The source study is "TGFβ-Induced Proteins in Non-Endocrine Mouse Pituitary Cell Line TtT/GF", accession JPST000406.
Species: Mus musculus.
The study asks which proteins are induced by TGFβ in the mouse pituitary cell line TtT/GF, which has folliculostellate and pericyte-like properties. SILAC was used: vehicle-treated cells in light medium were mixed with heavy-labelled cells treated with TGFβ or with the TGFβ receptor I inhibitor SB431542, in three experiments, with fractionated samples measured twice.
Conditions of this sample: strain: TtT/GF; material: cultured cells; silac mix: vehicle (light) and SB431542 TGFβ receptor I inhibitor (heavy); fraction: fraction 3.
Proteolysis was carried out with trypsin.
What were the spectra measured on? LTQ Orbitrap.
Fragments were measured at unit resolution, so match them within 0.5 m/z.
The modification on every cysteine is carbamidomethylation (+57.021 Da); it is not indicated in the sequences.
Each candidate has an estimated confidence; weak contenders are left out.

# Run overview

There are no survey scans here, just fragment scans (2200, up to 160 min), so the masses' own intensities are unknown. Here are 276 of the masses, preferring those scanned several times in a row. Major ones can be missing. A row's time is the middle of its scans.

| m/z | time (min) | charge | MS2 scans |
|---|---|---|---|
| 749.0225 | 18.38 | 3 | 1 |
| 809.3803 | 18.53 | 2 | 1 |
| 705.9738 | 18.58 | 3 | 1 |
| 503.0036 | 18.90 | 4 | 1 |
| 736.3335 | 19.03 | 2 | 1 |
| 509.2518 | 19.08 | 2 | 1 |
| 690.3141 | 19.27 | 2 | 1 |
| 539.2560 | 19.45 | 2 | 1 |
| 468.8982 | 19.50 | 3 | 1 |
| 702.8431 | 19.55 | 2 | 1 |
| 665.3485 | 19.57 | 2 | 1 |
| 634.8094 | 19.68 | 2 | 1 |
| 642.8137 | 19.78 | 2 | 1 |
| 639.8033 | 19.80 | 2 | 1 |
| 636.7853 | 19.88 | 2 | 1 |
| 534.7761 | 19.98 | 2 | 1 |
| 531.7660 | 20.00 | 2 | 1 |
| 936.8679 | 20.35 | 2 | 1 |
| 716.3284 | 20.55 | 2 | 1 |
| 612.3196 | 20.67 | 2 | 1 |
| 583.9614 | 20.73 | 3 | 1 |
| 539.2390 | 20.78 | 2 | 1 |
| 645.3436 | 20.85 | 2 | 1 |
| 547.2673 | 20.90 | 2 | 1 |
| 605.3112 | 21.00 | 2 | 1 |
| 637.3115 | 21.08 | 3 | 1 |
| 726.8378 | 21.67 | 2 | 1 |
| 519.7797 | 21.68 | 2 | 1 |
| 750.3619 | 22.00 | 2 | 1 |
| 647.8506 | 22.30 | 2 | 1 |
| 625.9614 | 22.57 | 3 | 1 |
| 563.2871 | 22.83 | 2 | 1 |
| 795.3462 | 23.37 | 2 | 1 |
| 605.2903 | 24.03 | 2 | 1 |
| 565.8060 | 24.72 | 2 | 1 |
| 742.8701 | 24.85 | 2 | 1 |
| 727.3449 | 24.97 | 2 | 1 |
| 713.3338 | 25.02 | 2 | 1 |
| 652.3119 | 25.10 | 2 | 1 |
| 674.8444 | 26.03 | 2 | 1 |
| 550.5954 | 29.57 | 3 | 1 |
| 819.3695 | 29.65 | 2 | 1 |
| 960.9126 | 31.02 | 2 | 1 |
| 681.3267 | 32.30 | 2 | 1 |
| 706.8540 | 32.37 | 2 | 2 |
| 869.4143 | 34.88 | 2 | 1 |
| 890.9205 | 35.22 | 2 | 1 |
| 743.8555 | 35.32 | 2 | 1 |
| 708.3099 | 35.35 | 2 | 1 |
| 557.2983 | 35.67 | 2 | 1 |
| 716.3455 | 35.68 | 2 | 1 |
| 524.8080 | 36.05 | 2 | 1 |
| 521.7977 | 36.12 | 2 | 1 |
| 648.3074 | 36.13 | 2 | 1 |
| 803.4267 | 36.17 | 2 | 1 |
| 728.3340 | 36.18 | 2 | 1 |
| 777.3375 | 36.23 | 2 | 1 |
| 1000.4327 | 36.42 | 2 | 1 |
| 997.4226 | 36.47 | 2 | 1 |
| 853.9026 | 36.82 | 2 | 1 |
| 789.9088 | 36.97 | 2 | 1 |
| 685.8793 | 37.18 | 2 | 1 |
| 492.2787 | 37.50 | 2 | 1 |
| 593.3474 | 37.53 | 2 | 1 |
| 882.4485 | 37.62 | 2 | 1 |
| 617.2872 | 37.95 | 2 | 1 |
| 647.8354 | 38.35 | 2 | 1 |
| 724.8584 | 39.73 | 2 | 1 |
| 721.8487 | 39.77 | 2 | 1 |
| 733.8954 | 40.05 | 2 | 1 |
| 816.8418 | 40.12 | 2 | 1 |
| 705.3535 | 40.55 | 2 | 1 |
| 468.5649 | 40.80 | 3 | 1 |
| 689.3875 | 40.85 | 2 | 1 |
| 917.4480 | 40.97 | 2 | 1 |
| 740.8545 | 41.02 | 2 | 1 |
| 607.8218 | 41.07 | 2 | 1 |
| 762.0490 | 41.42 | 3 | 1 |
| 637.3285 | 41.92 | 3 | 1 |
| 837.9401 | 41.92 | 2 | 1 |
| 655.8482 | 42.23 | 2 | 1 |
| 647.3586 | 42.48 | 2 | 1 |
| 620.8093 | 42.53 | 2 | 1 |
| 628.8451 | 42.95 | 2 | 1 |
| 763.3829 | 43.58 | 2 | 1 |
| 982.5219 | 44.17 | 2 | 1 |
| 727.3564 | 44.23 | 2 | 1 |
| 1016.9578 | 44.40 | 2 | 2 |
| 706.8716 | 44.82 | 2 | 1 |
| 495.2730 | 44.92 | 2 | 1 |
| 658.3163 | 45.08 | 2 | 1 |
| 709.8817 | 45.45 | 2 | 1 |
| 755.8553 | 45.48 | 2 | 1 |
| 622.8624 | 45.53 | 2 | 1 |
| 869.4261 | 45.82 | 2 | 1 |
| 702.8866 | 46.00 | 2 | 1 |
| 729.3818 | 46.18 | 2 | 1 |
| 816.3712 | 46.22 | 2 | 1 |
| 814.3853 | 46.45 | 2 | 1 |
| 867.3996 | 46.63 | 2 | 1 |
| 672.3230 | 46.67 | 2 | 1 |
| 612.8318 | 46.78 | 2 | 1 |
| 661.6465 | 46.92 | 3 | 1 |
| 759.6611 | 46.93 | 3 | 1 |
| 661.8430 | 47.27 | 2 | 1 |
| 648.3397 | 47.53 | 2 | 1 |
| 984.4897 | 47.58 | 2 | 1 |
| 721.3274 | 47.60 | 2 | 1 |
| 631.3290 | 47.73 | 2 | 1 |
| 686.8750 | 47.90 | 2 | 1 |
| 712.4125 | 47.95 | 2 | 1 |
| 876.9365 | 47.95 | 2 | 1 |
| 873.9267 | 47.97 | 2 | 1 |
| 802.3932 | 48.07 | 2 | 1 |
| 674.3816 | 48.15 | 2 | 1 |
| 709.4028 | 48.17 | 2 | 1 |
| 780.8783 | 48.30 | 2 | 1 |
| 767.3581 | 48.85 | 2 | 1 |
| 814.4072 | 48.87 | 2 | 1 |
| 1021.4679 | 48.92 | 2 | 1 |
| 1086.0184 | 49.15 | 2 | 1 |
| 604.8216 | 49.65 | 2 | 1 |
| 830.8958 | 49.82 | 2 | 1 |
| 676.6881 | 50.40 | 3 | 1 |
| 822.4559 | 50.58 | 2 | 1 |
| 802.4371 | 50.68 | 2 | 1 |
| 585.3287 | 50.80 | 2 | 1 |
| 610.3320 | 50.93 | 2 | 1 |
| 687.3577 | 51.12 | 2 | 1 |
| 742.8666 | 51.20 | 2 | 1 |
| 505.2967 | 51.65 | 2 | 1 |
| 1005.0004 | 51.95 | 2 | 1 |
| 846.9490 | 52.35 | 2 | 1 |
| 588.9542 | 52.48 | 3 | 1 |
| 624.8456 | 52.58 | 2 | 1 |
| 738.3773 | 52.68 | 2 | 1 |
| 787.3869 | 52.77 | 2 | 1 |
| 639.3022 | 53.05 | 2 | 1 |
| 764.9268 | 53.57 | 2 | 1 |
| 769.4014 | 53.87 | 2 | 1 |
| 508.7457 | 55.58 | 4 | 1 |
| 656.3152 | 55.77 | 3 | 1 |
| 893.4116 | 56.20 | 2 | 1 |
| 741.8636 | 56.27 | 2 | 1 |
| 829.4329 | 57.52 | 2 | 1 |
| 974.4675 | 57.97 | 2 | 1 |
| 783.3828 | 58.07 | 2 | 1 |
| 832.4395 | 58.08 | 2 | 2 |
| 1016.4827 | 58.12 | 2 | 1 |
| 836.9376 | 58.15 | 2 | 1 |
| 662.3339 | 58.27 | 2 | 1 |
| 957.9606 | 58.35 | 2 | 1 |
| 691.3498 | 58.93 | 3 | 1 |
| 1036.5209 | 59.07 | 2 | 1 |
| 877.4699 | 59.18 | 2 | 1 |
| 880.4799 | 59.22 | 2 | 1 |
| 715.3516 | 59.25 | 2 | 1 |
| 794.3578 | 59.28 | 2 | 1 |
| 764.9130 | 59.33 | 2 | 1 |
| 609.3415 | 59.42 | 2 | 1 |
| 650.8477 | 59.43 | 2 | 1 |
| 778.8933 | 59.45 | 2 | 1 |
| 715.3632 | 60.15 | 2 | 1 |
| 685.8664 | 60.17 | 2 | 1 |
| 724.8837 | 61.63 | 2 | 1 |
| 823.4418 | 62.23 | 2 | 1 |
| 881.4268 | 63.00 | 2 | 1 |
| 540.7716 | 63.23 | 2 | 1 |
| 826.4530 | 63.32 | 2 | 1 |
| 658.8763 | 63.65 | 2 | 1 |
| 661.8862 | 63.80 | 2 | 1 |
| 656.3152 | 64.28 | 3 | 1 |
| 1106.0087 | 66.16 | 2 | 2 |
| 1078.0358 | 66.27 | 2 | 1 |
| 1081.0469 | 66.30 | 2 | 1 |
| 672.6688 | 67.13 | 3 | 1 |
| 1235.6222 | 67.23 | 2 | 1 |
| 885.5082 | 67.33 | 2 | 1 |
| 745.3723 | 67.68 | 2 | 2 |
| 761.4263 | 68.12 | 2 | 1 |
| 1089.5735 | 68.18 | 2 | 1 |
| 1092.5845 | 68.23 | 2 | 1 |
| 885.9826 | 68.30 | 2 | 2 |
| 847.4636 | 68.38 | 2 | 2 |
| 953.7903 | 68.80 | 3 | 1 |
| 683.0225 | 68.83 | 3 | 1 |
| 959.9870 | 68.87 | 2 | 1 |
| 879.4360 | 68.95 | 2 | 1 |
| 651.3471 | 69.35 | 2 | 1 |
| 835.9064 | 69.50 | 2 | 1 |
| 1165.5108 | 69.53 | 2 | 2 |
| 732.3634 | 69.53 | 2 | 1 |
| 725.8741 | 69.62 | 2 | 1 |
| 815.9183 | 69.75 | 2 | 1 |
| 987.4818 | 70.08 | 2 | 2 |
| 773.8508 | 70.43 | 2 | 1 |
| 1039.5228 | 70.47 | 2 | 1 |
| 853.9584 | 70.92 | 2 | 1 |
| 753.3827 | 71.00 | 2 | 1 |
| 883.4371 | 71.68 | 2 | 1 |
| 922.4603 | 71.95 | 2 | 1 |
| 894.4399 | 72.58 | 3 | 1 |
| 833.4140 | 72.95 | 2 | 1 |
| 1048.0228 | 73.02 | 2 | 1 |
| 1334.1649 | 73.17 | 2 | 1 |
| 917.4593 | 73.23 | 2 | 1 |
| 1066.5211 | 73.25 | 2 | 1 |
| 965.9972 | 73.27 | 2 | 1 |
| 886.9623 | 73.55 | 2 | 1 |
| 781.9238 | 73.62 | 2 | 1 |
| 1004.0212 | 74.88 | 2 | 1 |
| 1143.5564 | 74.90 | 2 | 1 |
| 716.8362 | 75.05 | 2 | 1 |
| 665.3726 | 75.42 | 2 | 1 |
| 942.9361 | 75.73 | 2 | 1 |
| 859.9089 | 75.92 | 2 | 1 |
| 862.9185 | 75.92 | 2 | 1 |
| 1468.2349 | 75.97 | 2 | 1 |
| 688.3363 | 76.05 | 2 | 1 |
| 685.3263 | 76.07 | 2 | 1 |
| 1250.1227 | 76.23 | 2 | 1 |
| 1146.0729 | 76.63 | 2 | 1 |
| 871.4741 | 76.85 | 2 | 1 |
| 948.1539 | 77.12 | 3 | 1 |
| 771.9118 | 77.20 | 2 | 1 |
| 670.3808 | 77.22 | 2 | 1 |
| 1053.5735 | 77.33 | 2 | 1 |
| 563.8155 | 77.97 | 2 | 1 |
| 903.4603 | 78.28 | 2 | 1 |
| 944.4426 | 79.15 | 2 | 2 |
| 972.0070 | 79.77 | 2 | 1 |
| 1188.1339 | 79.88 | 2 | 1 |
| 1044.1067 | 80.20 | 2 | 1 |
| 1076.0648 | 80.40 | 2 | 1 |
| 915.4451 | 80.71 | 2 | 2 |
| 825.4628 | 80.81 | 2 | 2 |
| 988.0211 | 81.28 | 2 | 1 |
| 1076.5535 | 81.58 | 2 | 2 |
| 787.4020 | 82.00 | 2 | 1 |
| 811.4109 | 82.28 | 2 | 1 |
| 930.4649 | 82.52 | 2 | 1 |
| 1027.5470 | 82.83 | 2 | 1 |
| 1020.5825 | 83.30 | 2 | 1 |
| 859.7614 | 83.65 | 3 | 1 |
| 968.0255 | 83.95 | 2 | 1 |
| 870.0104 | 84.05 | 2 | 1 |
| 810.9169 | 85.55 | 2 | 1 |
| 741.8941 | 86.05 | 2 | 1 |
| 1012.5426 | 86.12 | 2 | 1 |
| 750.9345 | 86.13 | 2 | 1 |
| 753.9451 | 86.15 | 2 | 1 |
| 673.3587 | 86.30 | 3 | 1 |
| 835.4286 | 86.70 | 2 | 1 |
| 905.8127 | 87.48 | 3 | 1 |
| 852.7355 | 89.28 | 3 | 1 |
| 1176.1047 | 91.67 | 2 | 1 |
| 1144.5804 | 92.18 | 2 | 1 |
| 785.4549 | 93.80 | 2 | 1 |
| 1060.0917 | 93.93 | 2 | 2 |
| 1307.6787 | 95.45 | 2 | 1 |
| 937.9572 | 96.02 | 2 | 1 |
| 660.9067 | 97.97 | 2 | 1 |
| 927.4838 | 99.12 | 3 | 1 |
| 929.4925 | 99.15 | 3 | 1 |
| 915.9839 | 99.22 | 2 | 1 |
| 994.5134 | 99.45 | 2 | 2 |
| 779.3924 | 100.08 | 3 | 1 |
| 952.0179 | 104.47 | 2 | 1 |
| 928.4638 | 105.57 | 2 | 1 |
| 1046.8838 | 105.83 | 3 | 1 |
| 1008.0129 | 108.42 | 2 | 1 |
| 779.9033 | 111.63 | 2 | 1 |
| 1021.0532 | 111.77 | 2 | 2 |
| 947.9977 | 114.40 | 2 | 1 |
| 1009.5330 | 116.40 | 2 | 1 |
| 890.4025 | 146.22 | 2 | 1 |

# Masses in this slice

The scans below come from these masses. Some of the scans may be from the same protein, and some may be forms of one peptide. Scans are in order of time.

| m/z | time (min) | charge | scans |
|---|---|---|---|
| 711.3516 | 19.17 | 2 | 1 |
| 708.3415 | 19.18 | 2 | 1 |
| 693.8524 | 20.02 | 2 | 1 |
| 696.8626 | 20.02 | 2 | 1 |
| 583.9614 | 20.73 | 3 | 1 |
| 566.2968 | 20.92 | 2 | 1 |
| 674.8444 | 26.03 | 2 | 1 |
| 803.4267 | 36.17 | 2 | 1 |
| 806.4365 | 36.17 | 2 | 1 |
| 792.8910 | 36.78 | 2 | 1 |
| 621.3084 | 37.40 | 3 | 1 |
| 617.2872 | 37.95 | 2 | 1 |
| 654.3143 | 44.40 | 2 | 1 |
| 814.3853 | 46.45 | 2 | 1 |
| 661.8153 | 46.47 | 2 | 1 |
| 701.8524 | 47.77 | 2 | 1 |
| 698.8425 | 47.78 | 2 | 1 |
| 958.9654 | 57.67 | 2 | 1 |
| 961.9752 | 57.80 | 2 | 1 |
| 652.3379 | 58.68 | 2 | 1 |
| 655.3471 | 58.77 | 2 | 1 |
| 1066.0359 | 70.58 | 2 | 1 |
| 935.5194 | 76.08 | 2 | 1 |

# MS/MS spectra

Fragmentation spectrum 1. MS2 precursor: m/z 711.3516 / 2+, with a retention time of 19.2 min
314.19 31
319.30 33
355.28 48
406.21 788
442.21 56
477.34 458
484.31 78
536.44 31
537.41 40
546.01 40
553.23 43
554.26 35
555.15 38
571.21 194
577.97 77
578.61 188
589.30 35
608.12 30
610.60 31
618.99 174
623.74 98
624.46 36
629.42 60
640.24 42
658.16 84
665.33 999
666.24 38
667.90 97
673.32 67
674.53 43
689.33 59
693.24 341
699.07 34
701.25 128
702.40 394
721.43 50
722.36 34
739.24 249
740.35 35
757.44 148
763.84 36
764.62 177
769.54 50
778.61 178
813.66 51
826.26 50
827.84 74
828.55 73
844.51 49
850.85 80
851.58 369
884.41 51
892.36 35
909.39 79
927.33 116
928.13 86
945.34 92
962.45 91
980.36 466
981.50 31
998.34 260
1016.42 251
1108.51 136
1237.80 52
Assignments:
- y3, 406.21
- y4, 477.34
- y6, 665.33
- y7, 764.62
- y8, 851.58
- y9, 980.36
- y10, 1108.51
- y12^2, 667.90
- b3, 314.19
- b4, 442.21
- b5, 571.21
- b6, 658.16
- b7, 757.44
- b8, 844.51
- b9, 945.34
- b10, 1016.42
- y9-H2O, 962.45
- b5-H2O, 553.23
- b6-H2O, 640.24
- b7-H2O, 739.24
- b8-H2O, 826.26
- b9-H2O, 927.33
- b10-H2O, 998.34
- parent-H2O^2, 702.40
- y6 M+1, 666.24
- y9 M+1, 981.50
Best match: SPEQESVSTAPQR(+6) (0.99)

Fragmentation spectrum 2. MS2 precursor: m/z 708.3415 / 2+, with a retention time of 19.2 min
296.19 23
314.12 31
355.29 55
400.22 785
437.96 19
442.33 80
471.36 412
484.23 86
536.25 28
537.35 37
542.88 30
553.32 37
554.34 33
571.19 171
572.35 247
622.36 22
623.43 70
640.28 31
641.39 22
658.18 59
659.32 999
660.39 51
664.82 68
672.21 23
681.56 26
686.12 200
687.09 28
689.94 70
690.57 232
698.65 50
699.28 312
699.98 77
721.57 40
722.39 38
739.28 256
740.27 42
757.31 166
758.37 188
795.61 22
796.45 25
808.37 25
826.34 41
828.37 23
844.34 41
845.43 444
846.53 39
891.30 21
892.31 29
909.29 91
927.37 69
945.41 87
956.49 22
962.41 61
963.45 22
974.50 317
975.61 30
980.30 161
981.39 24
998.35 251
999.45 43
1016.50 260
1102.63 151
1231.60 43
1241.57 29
Compared with scan 1, this peptide measures about 6.02 Da lighter. Recurring here: that scan's b3, b4, b5, b6, b7, b8, b9 and b10. Shifted by that mass: that scan's y3 to 400.22, y4 to 471.36, y6 to 659.32, y7 to 758.37, y8 to 845.43.
Assignments:
- y3, 400.22
- y4, 471.36
- y5, 572.35
- y6, 659.32
- y7, 758.37
- y8, 845.43
- y9, 974.50
- y10, 1102.63
- y11, 1231.60
- y12^2, 664.82
- b3, 314.12
- b4, 442.33
- b5, 571.19
- b6, 658.18
- b7, 757.31
- b8, 844.34
- b9, 945.41
- b10, 1016.50
- b12, 1241.57
- y8-NH3, 828.37
- y9-H2O, 956.49
- b3-H2O, 296.19
- b5-H2O, 553.32
- b6-H2O, 640.28
- b7-H2O, 739.28
- b8-H2O, 826.34
- b9-H2O, 927.37
- b10-H2O, 998.35
- parent-H2O^2, 699.28
- y6 M+1, 660.39
- y8 M+1, 846.53
- y9 M+1, 975.61
Best match: SPEQESVSTAPQR (0.99)

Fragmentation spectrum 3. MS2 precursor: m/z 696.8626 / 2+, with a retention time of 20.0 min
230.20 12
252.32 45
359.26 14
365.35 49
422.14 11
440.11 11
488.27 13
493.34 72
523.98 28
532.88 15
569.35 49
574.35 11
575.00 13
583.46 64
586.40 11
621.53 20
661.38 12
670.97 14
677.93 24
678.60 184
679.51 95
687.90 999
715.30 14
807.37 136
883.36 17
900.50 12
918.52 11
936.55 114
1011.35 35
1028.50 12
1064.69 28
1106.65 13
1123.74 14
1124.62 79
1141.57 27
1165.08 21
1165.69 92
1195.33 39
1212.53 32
Assignments:
- y2, 252.32
- y3, 365.35
- y4, 493.34
- y6, 678.60
- y7, 807.37
- y8, 936.55
- y9, 1064.69
- y10, 1165.69
- y10^2, 583.46
- b8, 900.50
- b9, 1028.50
- b10, 1141.57
- b11, 1212.53
- y9-H2O^2, 523.98
- b5-NH3, 569.35
- b9-NH3, 1011.35
- b10-NH3, 1124.62
- parent-H2O^2, 687.90
- y6 M+1, 679.51
Best match: QVTQEEGQQLAR(+6) (0.99)

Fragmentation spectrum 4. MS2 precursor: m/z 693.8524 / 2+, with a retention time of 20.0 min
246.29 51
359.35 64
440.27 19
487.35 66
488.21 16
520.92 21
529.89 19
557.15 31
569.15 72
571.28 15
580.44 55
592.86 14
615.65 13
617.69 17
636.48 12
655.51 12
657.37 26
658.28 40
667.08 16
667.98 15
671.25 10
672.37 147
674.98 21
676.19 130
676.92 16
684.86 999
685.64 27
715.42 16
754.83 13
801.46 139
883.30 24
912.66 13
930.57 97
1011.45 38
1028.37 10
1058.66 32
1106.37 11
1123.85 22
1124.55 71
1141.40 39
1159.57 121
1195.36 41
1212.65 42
Compared with scan 3, this peptide measures about 6.02 Da lighter. Shared peaks include that scan's b11. Shifted by that mass: scan 3's y2 to 246.29, y3 to 359.35, y4 to 487.35, y6 to 672.37, y7 to 801.46.
Assignments:
- y2, 246.29
- y3, 359.35
- y4, 487.35
- y6, 672.37
- y7, 801.46
- y8, 930.57
- y9, 1058.66
- y10, 1159.57
- y10^2, 580.44
- b6, 715.42
- b11, 1212.65
- y9-H2O^2, 520.92
- b5-NH3, 569.15
- b8-NH3, 883.30
- b9-NH3, 1011.45
- b10-NH3, 1124.55
- parent-H2O^2, 684.86
- y4 M+1, 488.21
Best match: QVTQEEGQQLAR (0.99)

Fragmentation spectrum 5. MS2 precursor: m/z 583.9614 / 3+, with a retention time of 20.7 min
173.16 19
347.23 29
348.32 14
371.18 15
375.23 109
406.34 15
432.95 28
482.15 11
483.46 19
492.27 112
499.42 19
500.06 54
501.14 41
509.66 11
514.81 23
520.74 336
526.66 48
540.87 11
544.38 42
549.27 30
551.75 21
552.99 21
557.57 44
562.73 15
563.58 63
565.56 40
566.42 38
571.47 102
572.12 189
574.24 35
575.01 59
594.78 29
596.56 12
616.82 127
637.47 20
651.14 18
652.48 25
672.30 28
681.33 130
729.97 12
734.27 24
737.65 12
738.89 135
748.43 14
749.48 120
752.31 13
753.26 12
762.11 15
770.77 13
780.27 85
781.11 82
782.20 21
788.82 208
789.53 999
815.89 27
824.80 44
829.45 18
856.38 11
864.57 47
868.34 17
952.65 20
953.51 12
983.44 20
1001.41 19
Assignments:
- y5, 565.56
- y6, 652.48
- y7, 749.48
- y7^2, 375.23
- y8, 864.57
- y8^2, 432.95
- y9^2, 500.06
- y11^2, 616.82
- y12^2, 681.33
- y13^2, 738.89
- y14^2, 789.53
- y14-H2O^3, 520.74
- b6-H2O, 571.47
- b9-H2O, 983.44
- b9-H2O^2, 492.27
Best match: TATDEAYK(+6)DPSNLQGK(+6) (0.99)

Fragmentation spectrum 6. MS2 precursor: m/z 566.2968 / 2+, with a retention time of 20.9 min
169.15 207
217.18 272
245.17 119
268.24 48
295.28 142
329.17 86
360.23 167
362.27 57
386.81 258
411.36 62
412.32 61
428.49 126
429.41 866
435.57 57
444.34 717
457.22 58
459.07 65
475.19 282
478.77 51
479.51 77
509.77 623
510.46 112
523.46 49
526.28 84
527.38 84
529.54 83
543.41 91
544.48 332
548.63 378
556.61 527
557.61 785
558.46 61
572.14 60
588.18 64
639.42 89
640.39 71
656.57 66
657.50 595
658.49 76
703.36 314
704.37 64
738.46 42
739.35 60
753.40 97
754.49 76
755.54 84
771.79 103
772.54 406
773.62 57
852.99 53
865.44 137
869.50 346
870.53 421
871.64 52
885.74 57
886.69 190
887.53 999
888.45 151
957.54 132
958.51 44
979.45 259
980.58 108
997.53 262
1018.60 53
Assignments:
- y3, 429.41
- y4, 544.48
- y5, 657.50
- y5^2, 329.17
- y6, 772.54
- y6^2, 386.81
- y7, 887.53
- y7^2, 444.34
- y8, 1018.60
- y8^2, 509.77
- b2, 245.17
- b3, 360.23
- b4, 475.19
- b6, 703.36
- b7, 865.44
- b8, 979.45
- y3-H2O, 411.36
- y4-H2O, 526.28
- y4-NH3, 527.38
- y5-H2O, 639.42
- y6-NH3, 755.54
- y7-NH3, 870.53
- b4-H2O, 457.22
- a2, 217.18
- parent-H2O^2, 557.61
- y5 M+1, 658.49
- b6 M+1, 704.37
- y6 M+1, 773.62
- y7-NH3 M+1, 871.64
- y7 M+1, 888.45
- b8 M+1, 980.58
Best match: LMDDLDR(+6)NK(+6) (0.99)

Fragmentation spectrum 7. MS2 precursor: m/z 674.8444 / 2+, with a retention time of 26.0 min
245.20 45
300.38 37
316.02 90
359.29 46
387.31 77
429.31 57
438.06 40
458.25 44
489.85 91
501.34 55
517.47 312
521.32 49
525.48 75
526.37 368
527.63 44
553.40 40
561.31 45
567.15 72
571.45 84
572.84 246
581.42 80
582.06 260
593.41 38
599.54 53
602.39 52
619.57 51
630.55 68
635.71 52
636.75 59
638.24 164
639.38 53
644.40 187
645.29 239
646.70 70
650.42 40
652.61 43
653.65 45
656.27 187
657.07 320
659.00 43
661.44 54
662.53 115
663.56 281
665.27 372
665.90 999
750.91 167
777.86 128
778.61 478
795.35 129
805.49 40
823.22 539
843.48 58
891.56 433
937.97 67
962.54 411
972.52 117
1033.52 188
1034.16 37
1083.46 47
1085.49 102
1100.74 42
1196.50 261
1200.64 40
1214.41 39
Assignments:
- y3, 429.31
- y4, 526.37
- y5, 663.56
- y6, 778.61
- y7, 891.56
- y8, 962.54
- y9, 1033.52
- y9^2, 517.47
- y10^2, 582.06
- b3, 316.02
- b4, 387.31
- b5, 458.25
- b6, 571.45
- b8, 823.22
- b10, 1083.46
- b11, 1196.50
- y5-H2O, 645.29
- y10-H2O^2, 572.84
- b6-H2O, 553.40
- b8-H2O, 805.49
- a4, 359.29
- a8, 795.35
- parent-H2O^2, 665.90
Best match: ADEAALDHPYLK(+6) (0.99)

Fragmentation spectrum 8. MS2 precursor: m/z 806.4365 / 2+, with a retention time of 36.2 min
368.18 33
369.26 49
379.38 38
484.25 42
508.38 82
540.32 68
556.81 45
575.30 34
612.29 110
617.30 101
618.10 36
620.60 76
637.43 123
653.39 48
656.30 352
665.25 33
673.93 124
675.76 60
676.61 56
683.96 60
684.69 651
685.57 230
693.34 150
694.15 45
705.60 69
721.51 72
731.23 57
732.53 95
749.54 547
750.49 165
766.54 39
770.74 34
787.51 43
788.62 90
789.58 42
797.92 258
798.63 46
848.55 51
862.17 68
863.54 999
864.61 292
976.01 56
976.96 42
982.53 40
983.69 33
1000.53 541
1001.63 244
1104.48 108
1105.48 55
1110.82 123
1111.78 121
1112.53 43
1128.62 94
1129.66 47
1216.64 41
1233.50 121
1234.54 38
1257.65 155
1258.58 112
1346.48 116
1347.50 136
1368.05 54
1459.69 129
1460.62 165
Assignments:
- y3, 379.38
- y4, 508.38
- y5, 637.43
- y6, 766.54
- y7, 863.54
- y8, 1000.53
- y9, 1128.62
- y10, 1257.65
- y11^2, 693.34
- b4, 484.25
- b5, 612.29
- b9, 1104.48
- b10, 1233.50
- b10^2, 617.30
- b11^2, 673.93
- b12, 1459.69
- y8-H2O, 982.53
- b10-NH3, 1216.64
- b6 or y12^2, 749.54
- y7 M+1, 864.61
- y8 M+1, 1001.63
- b9 M+1, 1105.48
- y9 M+1, 1129.66
- b10 M+1, 1234.54
- y10 M+1, 1258.58
Best match: LIQEQHPEEELIK(+6) (0.99)

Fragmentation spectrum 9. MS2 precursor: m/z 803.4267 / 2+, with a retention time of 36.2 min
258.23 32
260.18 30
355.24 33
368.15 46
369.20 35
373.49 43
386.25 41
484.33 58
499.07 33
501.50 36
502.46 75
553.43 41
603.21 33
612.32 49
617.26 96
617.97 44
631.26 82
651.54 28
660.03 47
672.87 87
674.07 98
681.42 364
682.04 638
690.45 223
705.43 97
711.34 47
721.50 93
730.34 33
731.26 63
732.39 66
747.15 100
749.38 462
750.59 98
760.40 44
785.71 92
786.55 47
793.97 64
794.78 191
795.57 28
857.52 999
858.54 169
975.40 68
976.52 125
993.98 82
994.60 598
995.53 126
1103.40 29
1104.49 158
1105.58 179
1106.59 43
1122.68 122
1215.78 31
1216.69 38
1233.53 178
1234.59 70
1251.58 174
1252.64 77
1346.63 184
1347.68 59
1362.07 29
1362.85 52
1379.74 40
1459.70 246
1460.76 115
Against scan 8, this peptide measures about 6.02 Da lighter. Recurring here: scan 8's b5, b9, b10, b11^2 and b12. Moved by the same mass: scan 8's y5 to 631.26, y6 to 760.40, y7 to 857.52, y8 to 994.60, y9 to 1122.68.
Assignments:
- y2, 260.18
- y5, 631.26
- y6, 760.40
- y7, 857.52
- y8, 994.60
- y9, 1122.68
- y10, 1251.58
- y11, 1379.74
- y11^2, 690.45
- y12^2, 747.15
- b5, 612.32
- b6, 749.38
- b8, 975.40
- b9, 1104.49
- b10, 1233.53
- b11, 1346.63
- b11^2, 674.07
- b12, 1459.70
- b12^2, 730.34
- y8-H2O, 976.52
- y9-NH3, 1105.58
- y11-H2O^2, 681.42
- b6-NH3, 732.39
- b10^2 or y10-H2O^2, 617.26
- y7 M+1, 858.54
- y8 M+1, 995.53
- y9-NH3 M+1, 1106.59
- y10 M+1, 1252.64
- b11 M+1, 1347.68
- b12 M+1, 1460.76
Best match: LIQEQHPEEELIK (0.99)

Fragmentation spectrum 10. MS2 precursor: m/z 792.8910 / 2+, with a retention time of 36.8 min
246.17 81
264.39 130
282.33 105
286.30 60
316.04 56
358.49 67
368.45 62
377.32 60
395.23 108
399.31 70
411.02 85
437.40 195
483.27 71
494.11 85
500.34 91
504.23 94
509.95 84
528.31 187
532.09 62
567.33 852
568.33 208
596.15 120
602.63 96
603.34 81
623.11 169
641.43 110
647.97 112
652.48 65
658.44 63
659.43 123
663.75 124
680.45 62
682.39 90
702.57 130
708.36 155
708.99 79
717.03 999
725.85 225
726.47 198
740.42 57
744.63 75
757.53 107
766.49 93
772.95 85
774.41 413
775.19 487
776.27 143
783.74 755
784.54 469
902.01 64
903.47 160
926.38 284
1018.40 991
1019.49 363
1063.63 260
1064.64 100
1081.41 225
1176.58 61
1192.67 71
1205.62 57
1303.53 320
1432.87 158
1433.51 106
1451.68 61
Assignments:
- y2, 282.33
- y4, 567.33
- y5, 682.39
- y7, 926.38
- y8, 1063.63
- y9, 1192.67
- y11^2, 725.85
- b2, 264.39
- b5, 659.43
- b7, 903.47
- b8, 1018.40
- b8^2, 509.95
- b10, 1303.53
- b11, 1432.87
- b2-H2O, 246.17
- b4-H2O, 504.23
- b5-H2O, 641.43
- a9, 1176.58
- b11^2 or y11-H2O^2, 717.03
- parent-H2O^2, 783.74
- y4 M+1, 568.33
- b8 M+1, 1019.49
- y8 M+1, 1064.64
Best match: K(+6)EEEHMIDWVEK(+6) (0.99)

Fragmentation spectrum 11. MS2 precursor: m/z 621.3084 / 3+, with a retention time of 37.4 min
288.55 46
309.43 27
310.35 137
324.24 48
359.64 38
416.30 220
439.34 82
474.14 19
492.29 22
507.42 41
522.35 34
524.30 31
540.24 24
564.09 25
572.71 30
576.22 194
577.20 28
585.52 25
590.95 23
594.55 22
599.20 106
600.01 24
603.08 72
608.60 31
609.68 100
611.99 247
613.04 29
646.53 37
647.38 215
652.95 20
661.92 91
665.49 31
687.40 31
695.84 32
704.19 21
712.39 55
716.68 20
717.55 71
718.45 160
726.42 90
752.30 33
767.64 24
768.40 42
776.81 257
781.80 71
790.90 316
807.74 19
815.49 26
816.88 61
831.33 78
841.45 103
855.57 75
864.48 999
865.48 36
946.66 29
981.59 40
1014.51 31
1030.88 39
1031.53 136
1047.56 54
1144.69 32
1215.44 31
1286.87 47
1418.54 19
Assignments:
- y2, 310.35
- y3, 439.34
- y4, 576.22
- y5, 647.38
- y5^2, 324.24
- y6, 718.45
- y7^2, 416.30
- y8, 946.66
- y9, 1047.56
- y9^2, 524.30
- y11^2, 661.92
- y12^2, 726.42
- y13^2, 790.90
- y14^2, 864.48
- b4, 540.24
- b5, 687.40
- b6, 815.49
- b8, 1031.53
- b9, 1144.69
- b10^2, 608.60
- b11, 1286.87
- b12^2, 712.39
- b13^2, 776.81
- b14^2, 841.45
- b4-H2O, 522.35
- b8-NH3, 1014.51
- y4 M+1, 577.20
Best match: K(+6)FEEFQTDLAAHEER(+6) (0.99)

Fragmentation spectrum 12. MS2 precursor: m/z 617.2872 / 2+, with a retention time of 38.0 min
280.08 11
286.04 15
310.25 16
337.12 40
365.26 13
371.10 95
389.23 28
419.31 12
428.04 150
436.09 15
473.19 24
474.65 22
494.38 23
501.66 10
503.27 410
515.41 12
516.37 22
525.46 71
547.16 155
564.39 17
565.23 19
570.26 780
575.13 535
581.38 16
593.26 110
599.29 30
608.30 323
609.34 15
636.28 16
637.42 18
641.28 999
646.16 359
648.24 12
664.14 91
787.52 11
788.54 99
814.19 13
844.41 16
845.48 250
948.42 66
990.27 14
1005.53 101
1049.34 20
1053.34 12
Assignments:
- y3, 473.19
- y4, 570.26
- y5, 641.28
- y6, 788.54
- y7, 845.48
- y8, 1005.53
- y8^2, 503.27
- b3, 389.23
- b5, 593.26
- b6, 664.14
- y8-H2O^2, 494.38
- b3-H2O, 371.10
- b4-H2O, 428.04
- b5-H2O, 575.13
- b6-H2O, 646.16
- parent-H2O^2, 608.30
Best match: EVCGFAPYER(+6) (0.99)

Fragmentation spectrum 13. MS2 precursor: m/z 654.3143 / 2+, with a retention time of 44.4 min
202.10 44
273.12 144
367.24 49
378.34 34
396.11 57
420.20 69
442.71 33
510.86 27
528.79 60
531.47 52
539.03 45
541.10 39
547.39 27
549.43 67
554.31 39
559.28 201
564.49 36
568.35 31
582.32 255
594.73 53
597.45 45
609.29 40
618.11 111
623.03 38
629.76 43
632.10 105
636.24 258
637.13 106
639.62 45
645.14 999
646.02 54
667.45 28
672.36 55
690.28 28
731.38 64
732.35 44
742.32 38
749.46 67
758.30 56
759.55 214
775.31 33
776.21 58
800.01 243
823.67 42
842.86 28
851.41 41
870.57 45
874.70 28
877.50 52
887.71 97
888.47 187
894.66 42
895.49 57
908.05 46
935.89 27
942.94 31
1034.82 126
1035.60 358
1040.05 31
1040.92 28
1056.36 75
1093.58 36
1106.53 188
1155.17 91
Assignments:
- y3, 396.11
- y4, 559.28
- y5, 672.36
- y6, 759.55
- y7, 888.47
- y8, 1035.60
- y9, 1106.53
- b2, 202.10
- b3, 273.12
- b4, 420.20
- b5, 549.43
- b6, 636.24
- b7, 749.46
- y6-NH3, 742.32
- y7-H2O, 870.57
- b6-H2O, 618.11
- b7-H2O, 731.38
- b8-NH3, 895.49
- parent-H2O^2, 645.14
- b6 M+1, 637.13
Best match: NSAFESLYQDK(+6) (0.99)

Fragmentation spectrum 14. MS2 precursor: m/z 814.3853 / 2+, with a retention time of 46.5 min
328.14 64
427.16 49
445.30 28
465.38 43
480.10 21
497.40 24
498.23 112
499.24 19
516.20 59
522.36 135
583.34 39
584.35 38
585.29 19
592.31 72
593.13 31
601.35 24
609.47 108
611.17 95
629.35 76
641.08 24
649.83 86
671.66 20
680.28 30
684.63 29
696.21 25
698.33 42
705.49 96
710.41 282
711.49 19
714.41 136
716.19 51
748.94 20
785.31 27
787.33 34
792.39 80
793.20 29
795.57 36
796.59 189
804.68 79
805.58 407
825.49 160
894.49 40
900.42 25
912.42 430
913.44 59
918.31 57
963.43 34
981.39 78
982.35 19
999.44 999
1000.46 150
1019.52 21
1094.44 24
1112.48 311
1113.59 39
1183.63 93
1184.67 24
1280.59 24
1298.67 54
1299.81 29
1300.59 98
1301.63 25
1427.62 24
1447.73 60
Assignments:
- y2, 328.14
- y3, 465.38
- y4, 522.36
- y5, 609.47
- y6, 710.41
- y7, 825.49
- y8, 912.42
- y9, 999.44
- y10, 1112.48
- y11, 1183.63
- y12, 1298.67
- y12^2, 649.83
- y13, 1427.62
- y13^2, 714.41
- b4, 445.30
- b5, 516.20
- b6, 629.35
- b7, 716.19
- b9, 918.31
- b10, 1019.52
- b13, 1300.59
- b14, 1447.73
- y8-H2O, 894.49
- y9-H2O, 981.39
- y10-H2O, 1094.44
- y12-H2O, 1280.59
- y13-H2O^2, 705.49
- b4-H2O, 427.16
- b5-H2O, 498.23
- b6-H2O, 611.17
- b7-H2O, 698.33
- b8-H2O, 785.31
- b9-H2O, 900.42
- a6, 601.35
- parent-H2O^2, 805.58
- b5-H2O M+1, 499.24
- y6 M+1, 711.49
- y8 M+1, 913.44
- y9 M+1, 1000.46
- y10 M+1, 1113.59
- y11 M+1, 1184.67
- y12 M+1, 1299.81
- b13 M+1, 1301.63
Best match: SLEDALSSDTSGHFR(+6) (0.99)

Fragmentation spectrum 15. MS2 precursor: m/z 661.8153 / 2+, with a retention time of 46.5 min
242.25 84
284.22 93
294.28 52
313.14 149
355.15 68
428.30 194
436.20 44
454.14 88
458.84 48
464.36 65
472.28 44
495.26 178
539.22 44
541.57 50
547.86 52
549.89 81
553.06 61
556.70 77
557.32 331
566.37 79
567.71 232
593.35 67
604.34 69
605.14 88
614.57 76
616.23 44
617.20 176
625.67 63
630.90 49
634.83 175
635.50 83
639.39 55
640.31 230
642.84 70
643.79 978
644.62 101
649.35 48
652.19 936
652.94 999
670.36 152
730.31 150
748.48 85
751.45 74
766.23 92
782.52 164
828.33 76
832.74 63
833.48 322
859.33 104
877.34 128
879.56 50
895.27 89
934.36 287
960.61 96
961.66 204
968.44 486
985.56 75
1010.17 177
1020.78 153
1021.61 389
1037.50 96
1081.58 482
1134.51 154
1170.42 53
Assignments:
- y2, 313.14
- y3, 428.30
- y4, 557.32
- y5, 670.36
- y6, 833.48
- y7, 934.36
- y8, 1021.61
- y9, 1134.51
- y9^2, 567.71
- b7, 766.23
- b8, 895.27
- b10, 1170.42
- y4-H2O, 539.22
- b3-H2O, 284.22
- b5-H2O, 472.28
- b7-H2O, 748.48
- b8-H2O, 877.34
- parent-H2O^2, 652.94
Best match: STLSTYLEDCK(+6) (0.99)

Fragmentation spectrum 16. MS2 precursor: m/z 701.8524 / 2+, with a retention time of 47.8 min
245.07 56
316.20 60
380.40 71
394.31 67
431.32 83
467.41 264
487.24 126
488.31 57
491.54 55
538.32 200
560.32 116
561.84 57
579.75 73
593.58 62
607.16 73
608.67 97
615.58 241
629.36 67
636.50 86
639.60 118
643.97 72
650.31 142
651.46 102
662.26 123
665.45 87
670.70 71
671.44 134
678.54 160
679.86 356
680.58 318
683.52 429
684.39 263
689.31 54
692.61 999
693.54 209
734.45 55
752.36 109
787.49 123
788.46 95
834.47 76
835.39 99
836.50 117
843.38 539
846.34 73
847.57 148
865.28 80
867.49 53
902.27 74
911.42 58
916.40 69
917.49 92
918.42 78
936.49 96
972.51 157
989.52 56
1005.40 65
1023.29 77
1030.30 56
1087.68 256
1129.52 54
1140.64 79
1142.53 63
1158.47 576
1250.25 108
Assignments:
- y3, 380.40
- y4, 467.41
- y5, 538.32
- y6, 639.60
- y8, 843.38
- y9, 972.51
- y9^2, 487.24
- y10, 1087.68
- y11, 1158.47
- y11^2, 579.75
- y12^2, 636.50
- b2, 245.07
- b3, 316.20
- b4, 431.32
- b5, 560.32
- b8, 865.28
- b9, 936.49
- b10, 1023.29
- y11-H2O, 1140.64
- b6-H2O, 689.31
- b10-H2O, 1005.40
- parent-H2O^2, 692.61
Best match: MLADEFGTASNIK(+6) (0.99)

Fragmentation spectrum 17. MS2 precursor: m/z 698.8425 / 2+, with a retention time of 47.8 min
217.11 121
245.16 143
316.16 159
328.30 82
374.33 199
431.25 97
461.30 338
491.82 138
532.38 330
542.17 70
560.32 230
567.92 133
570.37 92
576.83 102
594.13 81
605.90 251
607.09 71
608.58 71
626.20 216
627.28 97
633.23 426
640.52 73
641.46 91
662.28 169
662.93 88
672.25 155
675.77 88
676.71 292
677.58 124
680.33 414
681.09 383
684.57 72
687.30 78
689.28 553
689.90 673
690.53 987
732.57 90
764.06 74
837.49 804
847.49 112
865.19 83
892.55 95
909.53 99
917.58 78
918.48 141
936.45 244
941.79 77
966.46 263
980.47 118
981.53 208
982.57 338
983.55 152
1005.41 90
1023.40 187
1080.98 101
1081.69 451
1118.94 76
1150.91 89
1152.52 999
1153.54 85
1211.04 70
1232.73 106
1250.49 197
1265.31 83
Relative to scan 16, the neutral mass is about 6.02 Da lighter. The peaks in common include scan 16's b2, b3, b4, b5, b9 and b10. Moved by the same mass: scan 16's y3 to 374.33, y4 to 461.30, y5 to 532.38, y6 to 633.23, y8 to 837.49.
Assignments:
- y3, 374.33
- y4, 461.30
- y5, 532.38
- y6, 633.23
- y8, 837.49
- y9, 966.46
- y10, 1081.69
- y11, 1152.52
- y11^2, 576.83
- b2, 245.16
- b3, 316.16
- b4, 431.25
- b5, 560.32
- b9, 936.45
- b10, 1023.40
- b12, 1250.49
- b5-H2O, 542.17
- b8-H2O, 847.49
- b9-H2O, 918.48
- b10-H2O, 1005.41
- b12-H2O, 1232.73
- a2, 217.11
- parent-H2O^2, 689.90
- y11 M+1, 1153.54
Best match: MLADEFGTASNIK (0.99)

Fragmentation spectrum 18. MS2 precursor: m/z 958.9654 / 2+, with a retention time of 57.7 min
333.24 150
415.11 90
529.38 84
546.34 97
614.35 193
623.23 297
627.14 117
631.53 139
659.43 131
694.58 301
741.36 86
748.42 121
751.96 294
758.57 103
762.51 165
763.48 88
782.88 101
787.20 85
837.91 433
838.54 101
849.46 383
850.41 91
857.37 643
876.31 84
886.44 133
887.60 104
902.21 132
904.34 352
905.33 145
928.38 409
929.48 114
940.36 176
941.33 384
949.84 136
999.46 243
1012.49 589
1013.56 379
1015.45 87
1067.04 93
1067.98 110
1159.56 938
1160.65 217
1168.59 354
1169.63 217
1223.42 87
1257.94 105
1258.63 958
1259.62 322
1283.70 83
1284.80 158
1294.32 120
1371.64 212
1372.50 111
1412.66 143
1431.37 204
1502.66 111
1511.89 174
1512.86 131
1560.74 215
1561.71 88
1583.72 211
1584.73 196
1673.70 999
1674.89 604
Assignments:
- y5, 623.23
- y6, 694.58
- y7, 857.37
- y8, 928.38
- y9, 999.46
- y10, 1159.56
- y11, 1258.63
- y12, 1371.64
- y13, 1502.66
- y13^2, 751.96
- y15^2, 837.91
- b4, 415.11
- b5, 546.34
- b6, 659.43
- b11, 1223.42
- b12, 1294.32
- b14, 1560.74
- b15, 1673.70
- parent-H2O^2, 949.84
- y8 M+1, 929.48
- y10 M+1, 1160.65
- y11 M+1, 1259.62
- y12 M+1, 1372.50
- b14 M+1, 1561.71
Best match: IEGDMIVCAAYAHELPK (0.99)

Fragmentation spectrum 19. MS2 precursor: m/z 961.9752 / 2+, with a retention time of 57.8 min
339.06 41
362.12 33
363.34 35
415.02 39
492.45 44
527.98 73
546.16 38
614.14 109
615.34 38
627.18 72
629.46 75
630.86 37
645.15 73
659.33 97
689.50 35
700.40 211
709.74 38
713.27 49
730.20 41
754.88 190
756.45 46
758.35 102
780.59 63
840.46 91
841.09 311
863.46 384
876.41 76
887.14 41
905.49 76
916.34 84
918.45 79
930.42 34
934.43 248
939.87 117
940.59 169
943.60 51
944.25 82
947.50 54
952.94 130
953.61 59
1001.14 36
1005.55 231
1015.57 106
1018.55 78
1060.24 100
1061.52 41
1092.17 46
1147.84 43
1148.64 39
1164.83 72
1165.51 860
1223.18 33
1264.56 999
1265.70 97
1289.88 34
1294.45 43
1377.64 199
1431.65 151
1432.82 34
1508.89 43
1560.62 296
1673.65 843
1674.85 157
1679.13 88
Relative to scan 18, the neutral mass is about 6.02 Da heavier. Shared peaks include that scan's b4, b5, b6, b12, b14 and b15. Moved by the same mass: that scan's y5 to 629.46, y6 to 700.40, y7 to 863.46, y8 to 934.43, y9 to 1005.55.
Assignments:
- y3, 363.34
- y4, 492.45
- y5, 629.46
- y6, 700.40
- y7, 863.46
- y8, 934.43
- y9, 1005.55
- y10, 1165.51
- y11, 1264.56
- y12, 1377.64
- y12^2, 689.50
- y13^2, 754.88
- y15^2, 841.09
- y16^2, 905.49
- b4, 415.02
- b5, 546.16
- b6, 659.33
- b7, 758.35
- b8, 918.45
- b12, 1294.45
- b13, 1431.65
- b14, 1560.62
- b15, 1673.65
- parent-H2O^2, 952.94
- y11 M+1, 1265.70
- b13 M+1, 1432.82
- b15 M+1, 1674.85
Best match: IEGDMIVCAAYAHELPK(+6) (0.99)

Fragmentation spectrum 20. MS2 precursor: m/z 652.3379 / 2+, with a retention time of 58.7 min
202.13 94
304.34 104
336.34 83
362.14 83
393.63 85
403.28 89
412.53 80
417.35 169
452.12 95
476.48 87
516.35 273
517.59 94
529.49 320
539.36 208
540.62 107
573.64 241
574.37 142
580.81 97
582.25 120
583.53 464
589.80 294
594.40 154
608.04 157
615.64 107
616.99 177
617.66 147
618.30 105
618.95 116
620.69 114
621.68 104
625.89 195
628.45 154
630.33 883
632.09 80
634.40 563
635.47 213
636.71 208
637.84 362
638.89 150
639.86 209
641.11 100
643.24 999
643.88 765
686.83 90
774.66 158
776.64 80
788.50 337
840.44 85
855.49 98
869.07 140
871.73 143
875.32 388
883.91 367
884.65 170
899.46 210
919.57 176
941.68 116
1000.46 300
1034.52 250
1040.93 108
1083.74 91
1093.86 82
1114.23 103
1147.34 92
Assignments:
- y2, 304.34
- y3, 417.35
- y7, 788.50
- y8, 919.57
- y9, 1034.52
- y10^2, 574.37
- b5, 516.35
- b10, 1000.46
- parent-H2O^2, 643.24
Best match: GVIDMGNSLIER (0.99)

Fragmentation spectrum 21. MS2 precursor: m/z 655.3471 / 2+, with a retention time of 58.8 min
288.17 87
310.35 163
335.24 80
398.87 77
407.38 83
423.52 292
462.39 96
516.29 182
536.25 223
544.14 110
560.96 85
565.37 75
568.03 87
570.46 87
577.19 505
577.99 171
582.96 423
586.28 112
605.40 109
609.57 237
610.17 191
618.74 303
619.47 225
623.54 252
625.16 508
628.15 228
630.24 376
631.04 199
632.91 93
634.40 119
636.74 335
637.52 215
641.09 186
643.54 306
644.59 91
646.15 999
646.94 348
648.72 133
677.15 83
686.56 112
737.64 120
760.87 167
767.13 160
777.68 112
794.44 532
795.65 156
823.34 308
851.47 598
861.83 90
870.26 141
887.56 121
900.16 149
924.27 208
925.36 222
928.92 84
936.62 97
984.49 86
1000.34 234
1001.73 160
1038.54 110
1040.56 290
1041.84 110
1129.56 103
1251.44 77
Relative to scan 20, the neutral mass is about 6.02 Da heavier. The peaks in common include that scan's b5 and b10. Shifted by that mass, divided by the ion's charge: that scan's y2 to 310.35, y7 to 794.44, y8 to 925.36, y9 to 1040.56, y10^2 to 577.19.
Assignments:
- y2, 310.35
- y4, 536.25
- y5, 623.54
- y6, 737.64
- y7, 794.44
- y8, 925.36
- y9, 1040.56
- y10^2, 577.19
- b5, 516.29
- b9, 887.56
- b10, 1000.34
- b11, 1129.56
- y5-H2O, 605.40
- parent-H2O^2, 646.15
Best match: GVIDMGNSLIER(+6) (0.99)

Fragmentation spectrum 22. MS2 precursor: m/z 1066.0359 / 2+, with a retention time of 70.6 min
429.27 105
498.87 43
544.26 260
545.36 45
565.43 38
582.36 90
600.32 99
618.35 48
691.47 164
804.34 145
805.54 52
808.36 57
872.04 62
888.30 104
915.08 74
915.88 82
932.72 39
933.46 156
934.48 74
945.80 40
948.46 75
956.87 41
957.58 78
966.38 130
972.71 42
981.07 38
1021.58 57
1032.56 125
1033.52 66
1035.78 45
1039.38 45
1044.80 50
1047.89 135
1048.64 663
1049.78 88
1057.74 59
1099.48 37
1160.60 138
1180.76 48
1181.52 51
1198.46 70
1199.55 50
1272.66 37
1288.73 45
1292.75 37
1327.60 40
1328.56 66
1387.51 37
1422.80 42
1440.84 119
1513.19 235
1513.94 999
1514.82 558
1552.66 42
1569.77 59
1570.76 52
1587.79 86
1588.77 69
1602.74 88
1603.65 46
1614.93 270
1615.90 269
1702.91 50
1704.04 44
Assignments:
- y3, 429.27
- y4, 544.26
- y5, 691.47
- y6, 804.34
- y7, 933.46
- y8, 1032.56
- y9, 1160.60
- y10, 1288.73
- y12, 1513.94
- y13, 1614.93
- y14^2, 872.04
- y15^2, 915.88
- y16^2, 966.38
- b6, 618.35
- b10, 1099.48
- b12, 1327.60
- b13, 1440.84
- b14, 1587.79
- b15, 1702.91
- b6-H2O, 600.32
- b11-H2O, 1180.76
- b11-NH3, 1181.52
- b13-H2O, 1422.80
- b14-H2O, 1569.77
- y4 M+1, 545.36
- y6 M+1, 805.54
- y7 M+1, 934.48
- y8 M+1, 1033.52
- y12 M+1, 1514.82
- b14 M+1, 1588.77
- y13 M+1, 1615.90
- b15 M+1, 1704.04
Best match: LSTSQTPQQQVELFDFEK(+6) (0.99)

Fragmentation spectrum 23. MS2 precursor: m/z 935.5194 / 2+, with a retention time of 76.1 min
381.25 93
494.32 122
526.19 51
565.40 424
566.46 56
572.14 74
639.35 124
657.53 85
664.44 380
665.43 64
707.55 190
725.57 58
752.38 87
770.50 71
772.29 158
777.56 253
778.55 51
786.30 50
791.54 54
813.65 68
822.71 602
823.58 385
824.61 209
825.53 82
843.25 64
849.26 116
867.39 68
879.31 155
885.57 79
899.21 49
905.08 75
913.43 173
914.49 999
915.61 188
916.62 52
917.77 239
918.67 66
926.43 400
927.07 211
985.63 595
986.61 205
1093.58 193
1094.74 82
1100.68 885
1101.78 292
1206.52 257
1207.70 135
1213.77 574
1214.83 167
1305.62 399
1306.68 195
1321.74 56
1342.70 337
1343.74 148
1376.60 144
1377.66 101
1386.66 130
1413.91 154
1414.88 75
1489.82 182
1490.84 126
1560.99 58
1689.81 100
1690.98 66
Assignments:
- y3, 381.25
- y4, 494.32
- y5, 565.40
- y6, 664.44
- y7, 777.56
- y8, 914.49
- y9, 985.63
- y10, 1100.68
- y11, 1213.77
- y12, 1342.70
- y13, 1413.91
- y13^2, 707.55
- y15^2, 822.71
- y16^2, 879.31
- b6, 657.53
- b7, 770.50
- b8, 885.57
- b10, 1093.58
- b11, 1206.52
- b12, 1305.62
- b14, 1489.82
- b15, 1560.99
- b16, 1689.81
- y15-H2O^2, 813.65
- b6-H2O, 639.35
- b7-H2O, 752.38
- b8-H2O, 867.39
- parent-H2O^2, 926.43
- y5 M+1, 566.46
- y6 M+1, 665.43
- y7 M+1, 778.55
- y8 M+1, 915.61
- y9 M+1, 986.61
- b10 M+1, 1094.74
- y10 M+1, 1101.78
- b11 M+1, 1207.70
- y11 M+1, 1214.83
- b12 M+1, 1306.68
- y12 M+1, 1343.74
- y13 M+1, 1414.88
- b14 M+1, 1490.84
- b16 M+1, 1690.98
Best match: ILTEAEIDAHLVALAER(+6) (0.99)

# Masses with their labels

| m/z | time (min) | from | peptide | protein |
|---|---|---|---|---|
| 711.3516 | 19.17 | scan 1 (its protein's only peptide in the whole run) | SPEQESVSTAPQR(+6) | Spart (rests on one peptide) |
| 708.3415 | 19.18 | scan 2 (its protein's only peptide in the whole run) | SPEQESVSTAPQR | Spart (rests on one peptide) |
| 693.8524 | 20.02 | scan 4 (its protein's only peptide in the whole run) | QVTQEEGQQLAR | Rras2 (rests on one peptide) |
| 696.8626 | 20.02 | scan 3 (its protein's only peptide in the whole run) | QVTQEEGQQLAR(+6) | Rras2 (rests on one peptide) |
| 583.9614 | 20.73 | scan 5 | TATDEAYK(+6)DPSNLQGK(+6) | Sptan1 |
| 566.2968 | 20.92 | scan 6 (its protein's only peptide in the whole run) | LMDDLDR(+6)NK(+6) | S100a6 (rests on one peptide) |
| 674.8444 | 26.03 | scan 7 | ADEAALDHPYLK(+6) | Commd3 |
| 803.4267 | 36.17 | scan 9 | LIQEQHPEEELIK | Sptan1 |
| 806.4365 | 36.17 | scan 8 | LIQEQHPEEELIK(+6) | Sptan1 |
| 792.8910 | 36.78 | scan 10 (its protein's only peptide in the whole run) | K(+6)EEEHMIDWVEK(+6) | Atp5pb (rests on one peptide) |
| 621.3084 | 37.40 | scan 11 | K(+6)FEEFQTDLAAHEER(+6) | Sptan1 |
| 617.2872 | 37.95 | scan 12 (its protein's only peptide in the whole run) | EVCGFAPYER(+6) | Rpl36 (rests on one peptide) |
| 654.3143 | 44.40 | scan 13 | NSAFESLYQDK(+6) | Snrnp200 |
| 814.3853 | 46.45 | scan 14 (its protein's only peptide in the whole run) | SLEDALSSDTSGHFR(+6) | Anxa6 (rests on one peptide) |
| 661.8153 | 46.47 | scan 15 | STLSTYLEDCK(+6) | Commd3 |
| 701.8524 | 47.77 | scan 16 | MLADEFGTASNIK(+6) | Etf1 |
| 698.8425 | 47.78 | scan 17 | MLADEFGTASNIK | Etf1 |
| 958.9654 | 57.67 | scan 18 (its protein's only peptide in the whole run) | IEGDMIVCAAYAHELPK | Rpl5 (rests on one peptide) |
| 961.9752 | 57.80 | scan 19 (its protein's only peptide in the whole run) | IEGDMIVCAAYAHELPK(+6) | Rpl5 (rests on one peptide) |
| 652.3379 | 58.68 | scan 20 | GVIDMGNSLIER | Sptan1 |
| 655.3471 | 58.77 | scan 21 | GVIDMGNSLIER(+6) | Sptan1 |
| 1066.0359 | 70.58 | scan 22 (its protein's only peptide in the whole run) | LSTSQTPQQQVELFDFEK(+6) | Cpt1a (rests on one peptide) |
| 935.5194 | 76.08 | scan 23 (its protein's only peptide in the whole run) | ILTEAEIDAHLVALAER(+6) | Psma6 (rests on one peptide) |

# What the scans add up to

- Scans 5, 8, 9, 11, 20 and 21: 4 peptides of Spectrin alpha chain, non-erythrocytic 1 (Sptan1, P16546). These scans cover residues 190-204, 215-227, 595-610 and 1608-1619 of its 2472 residues.
- Scans 7 and 15: 2 peptides of COMM domain-containing protein 3 (Commd3, Q63829). These scans cover residues 41-52 and 81-91 of its 195 residues.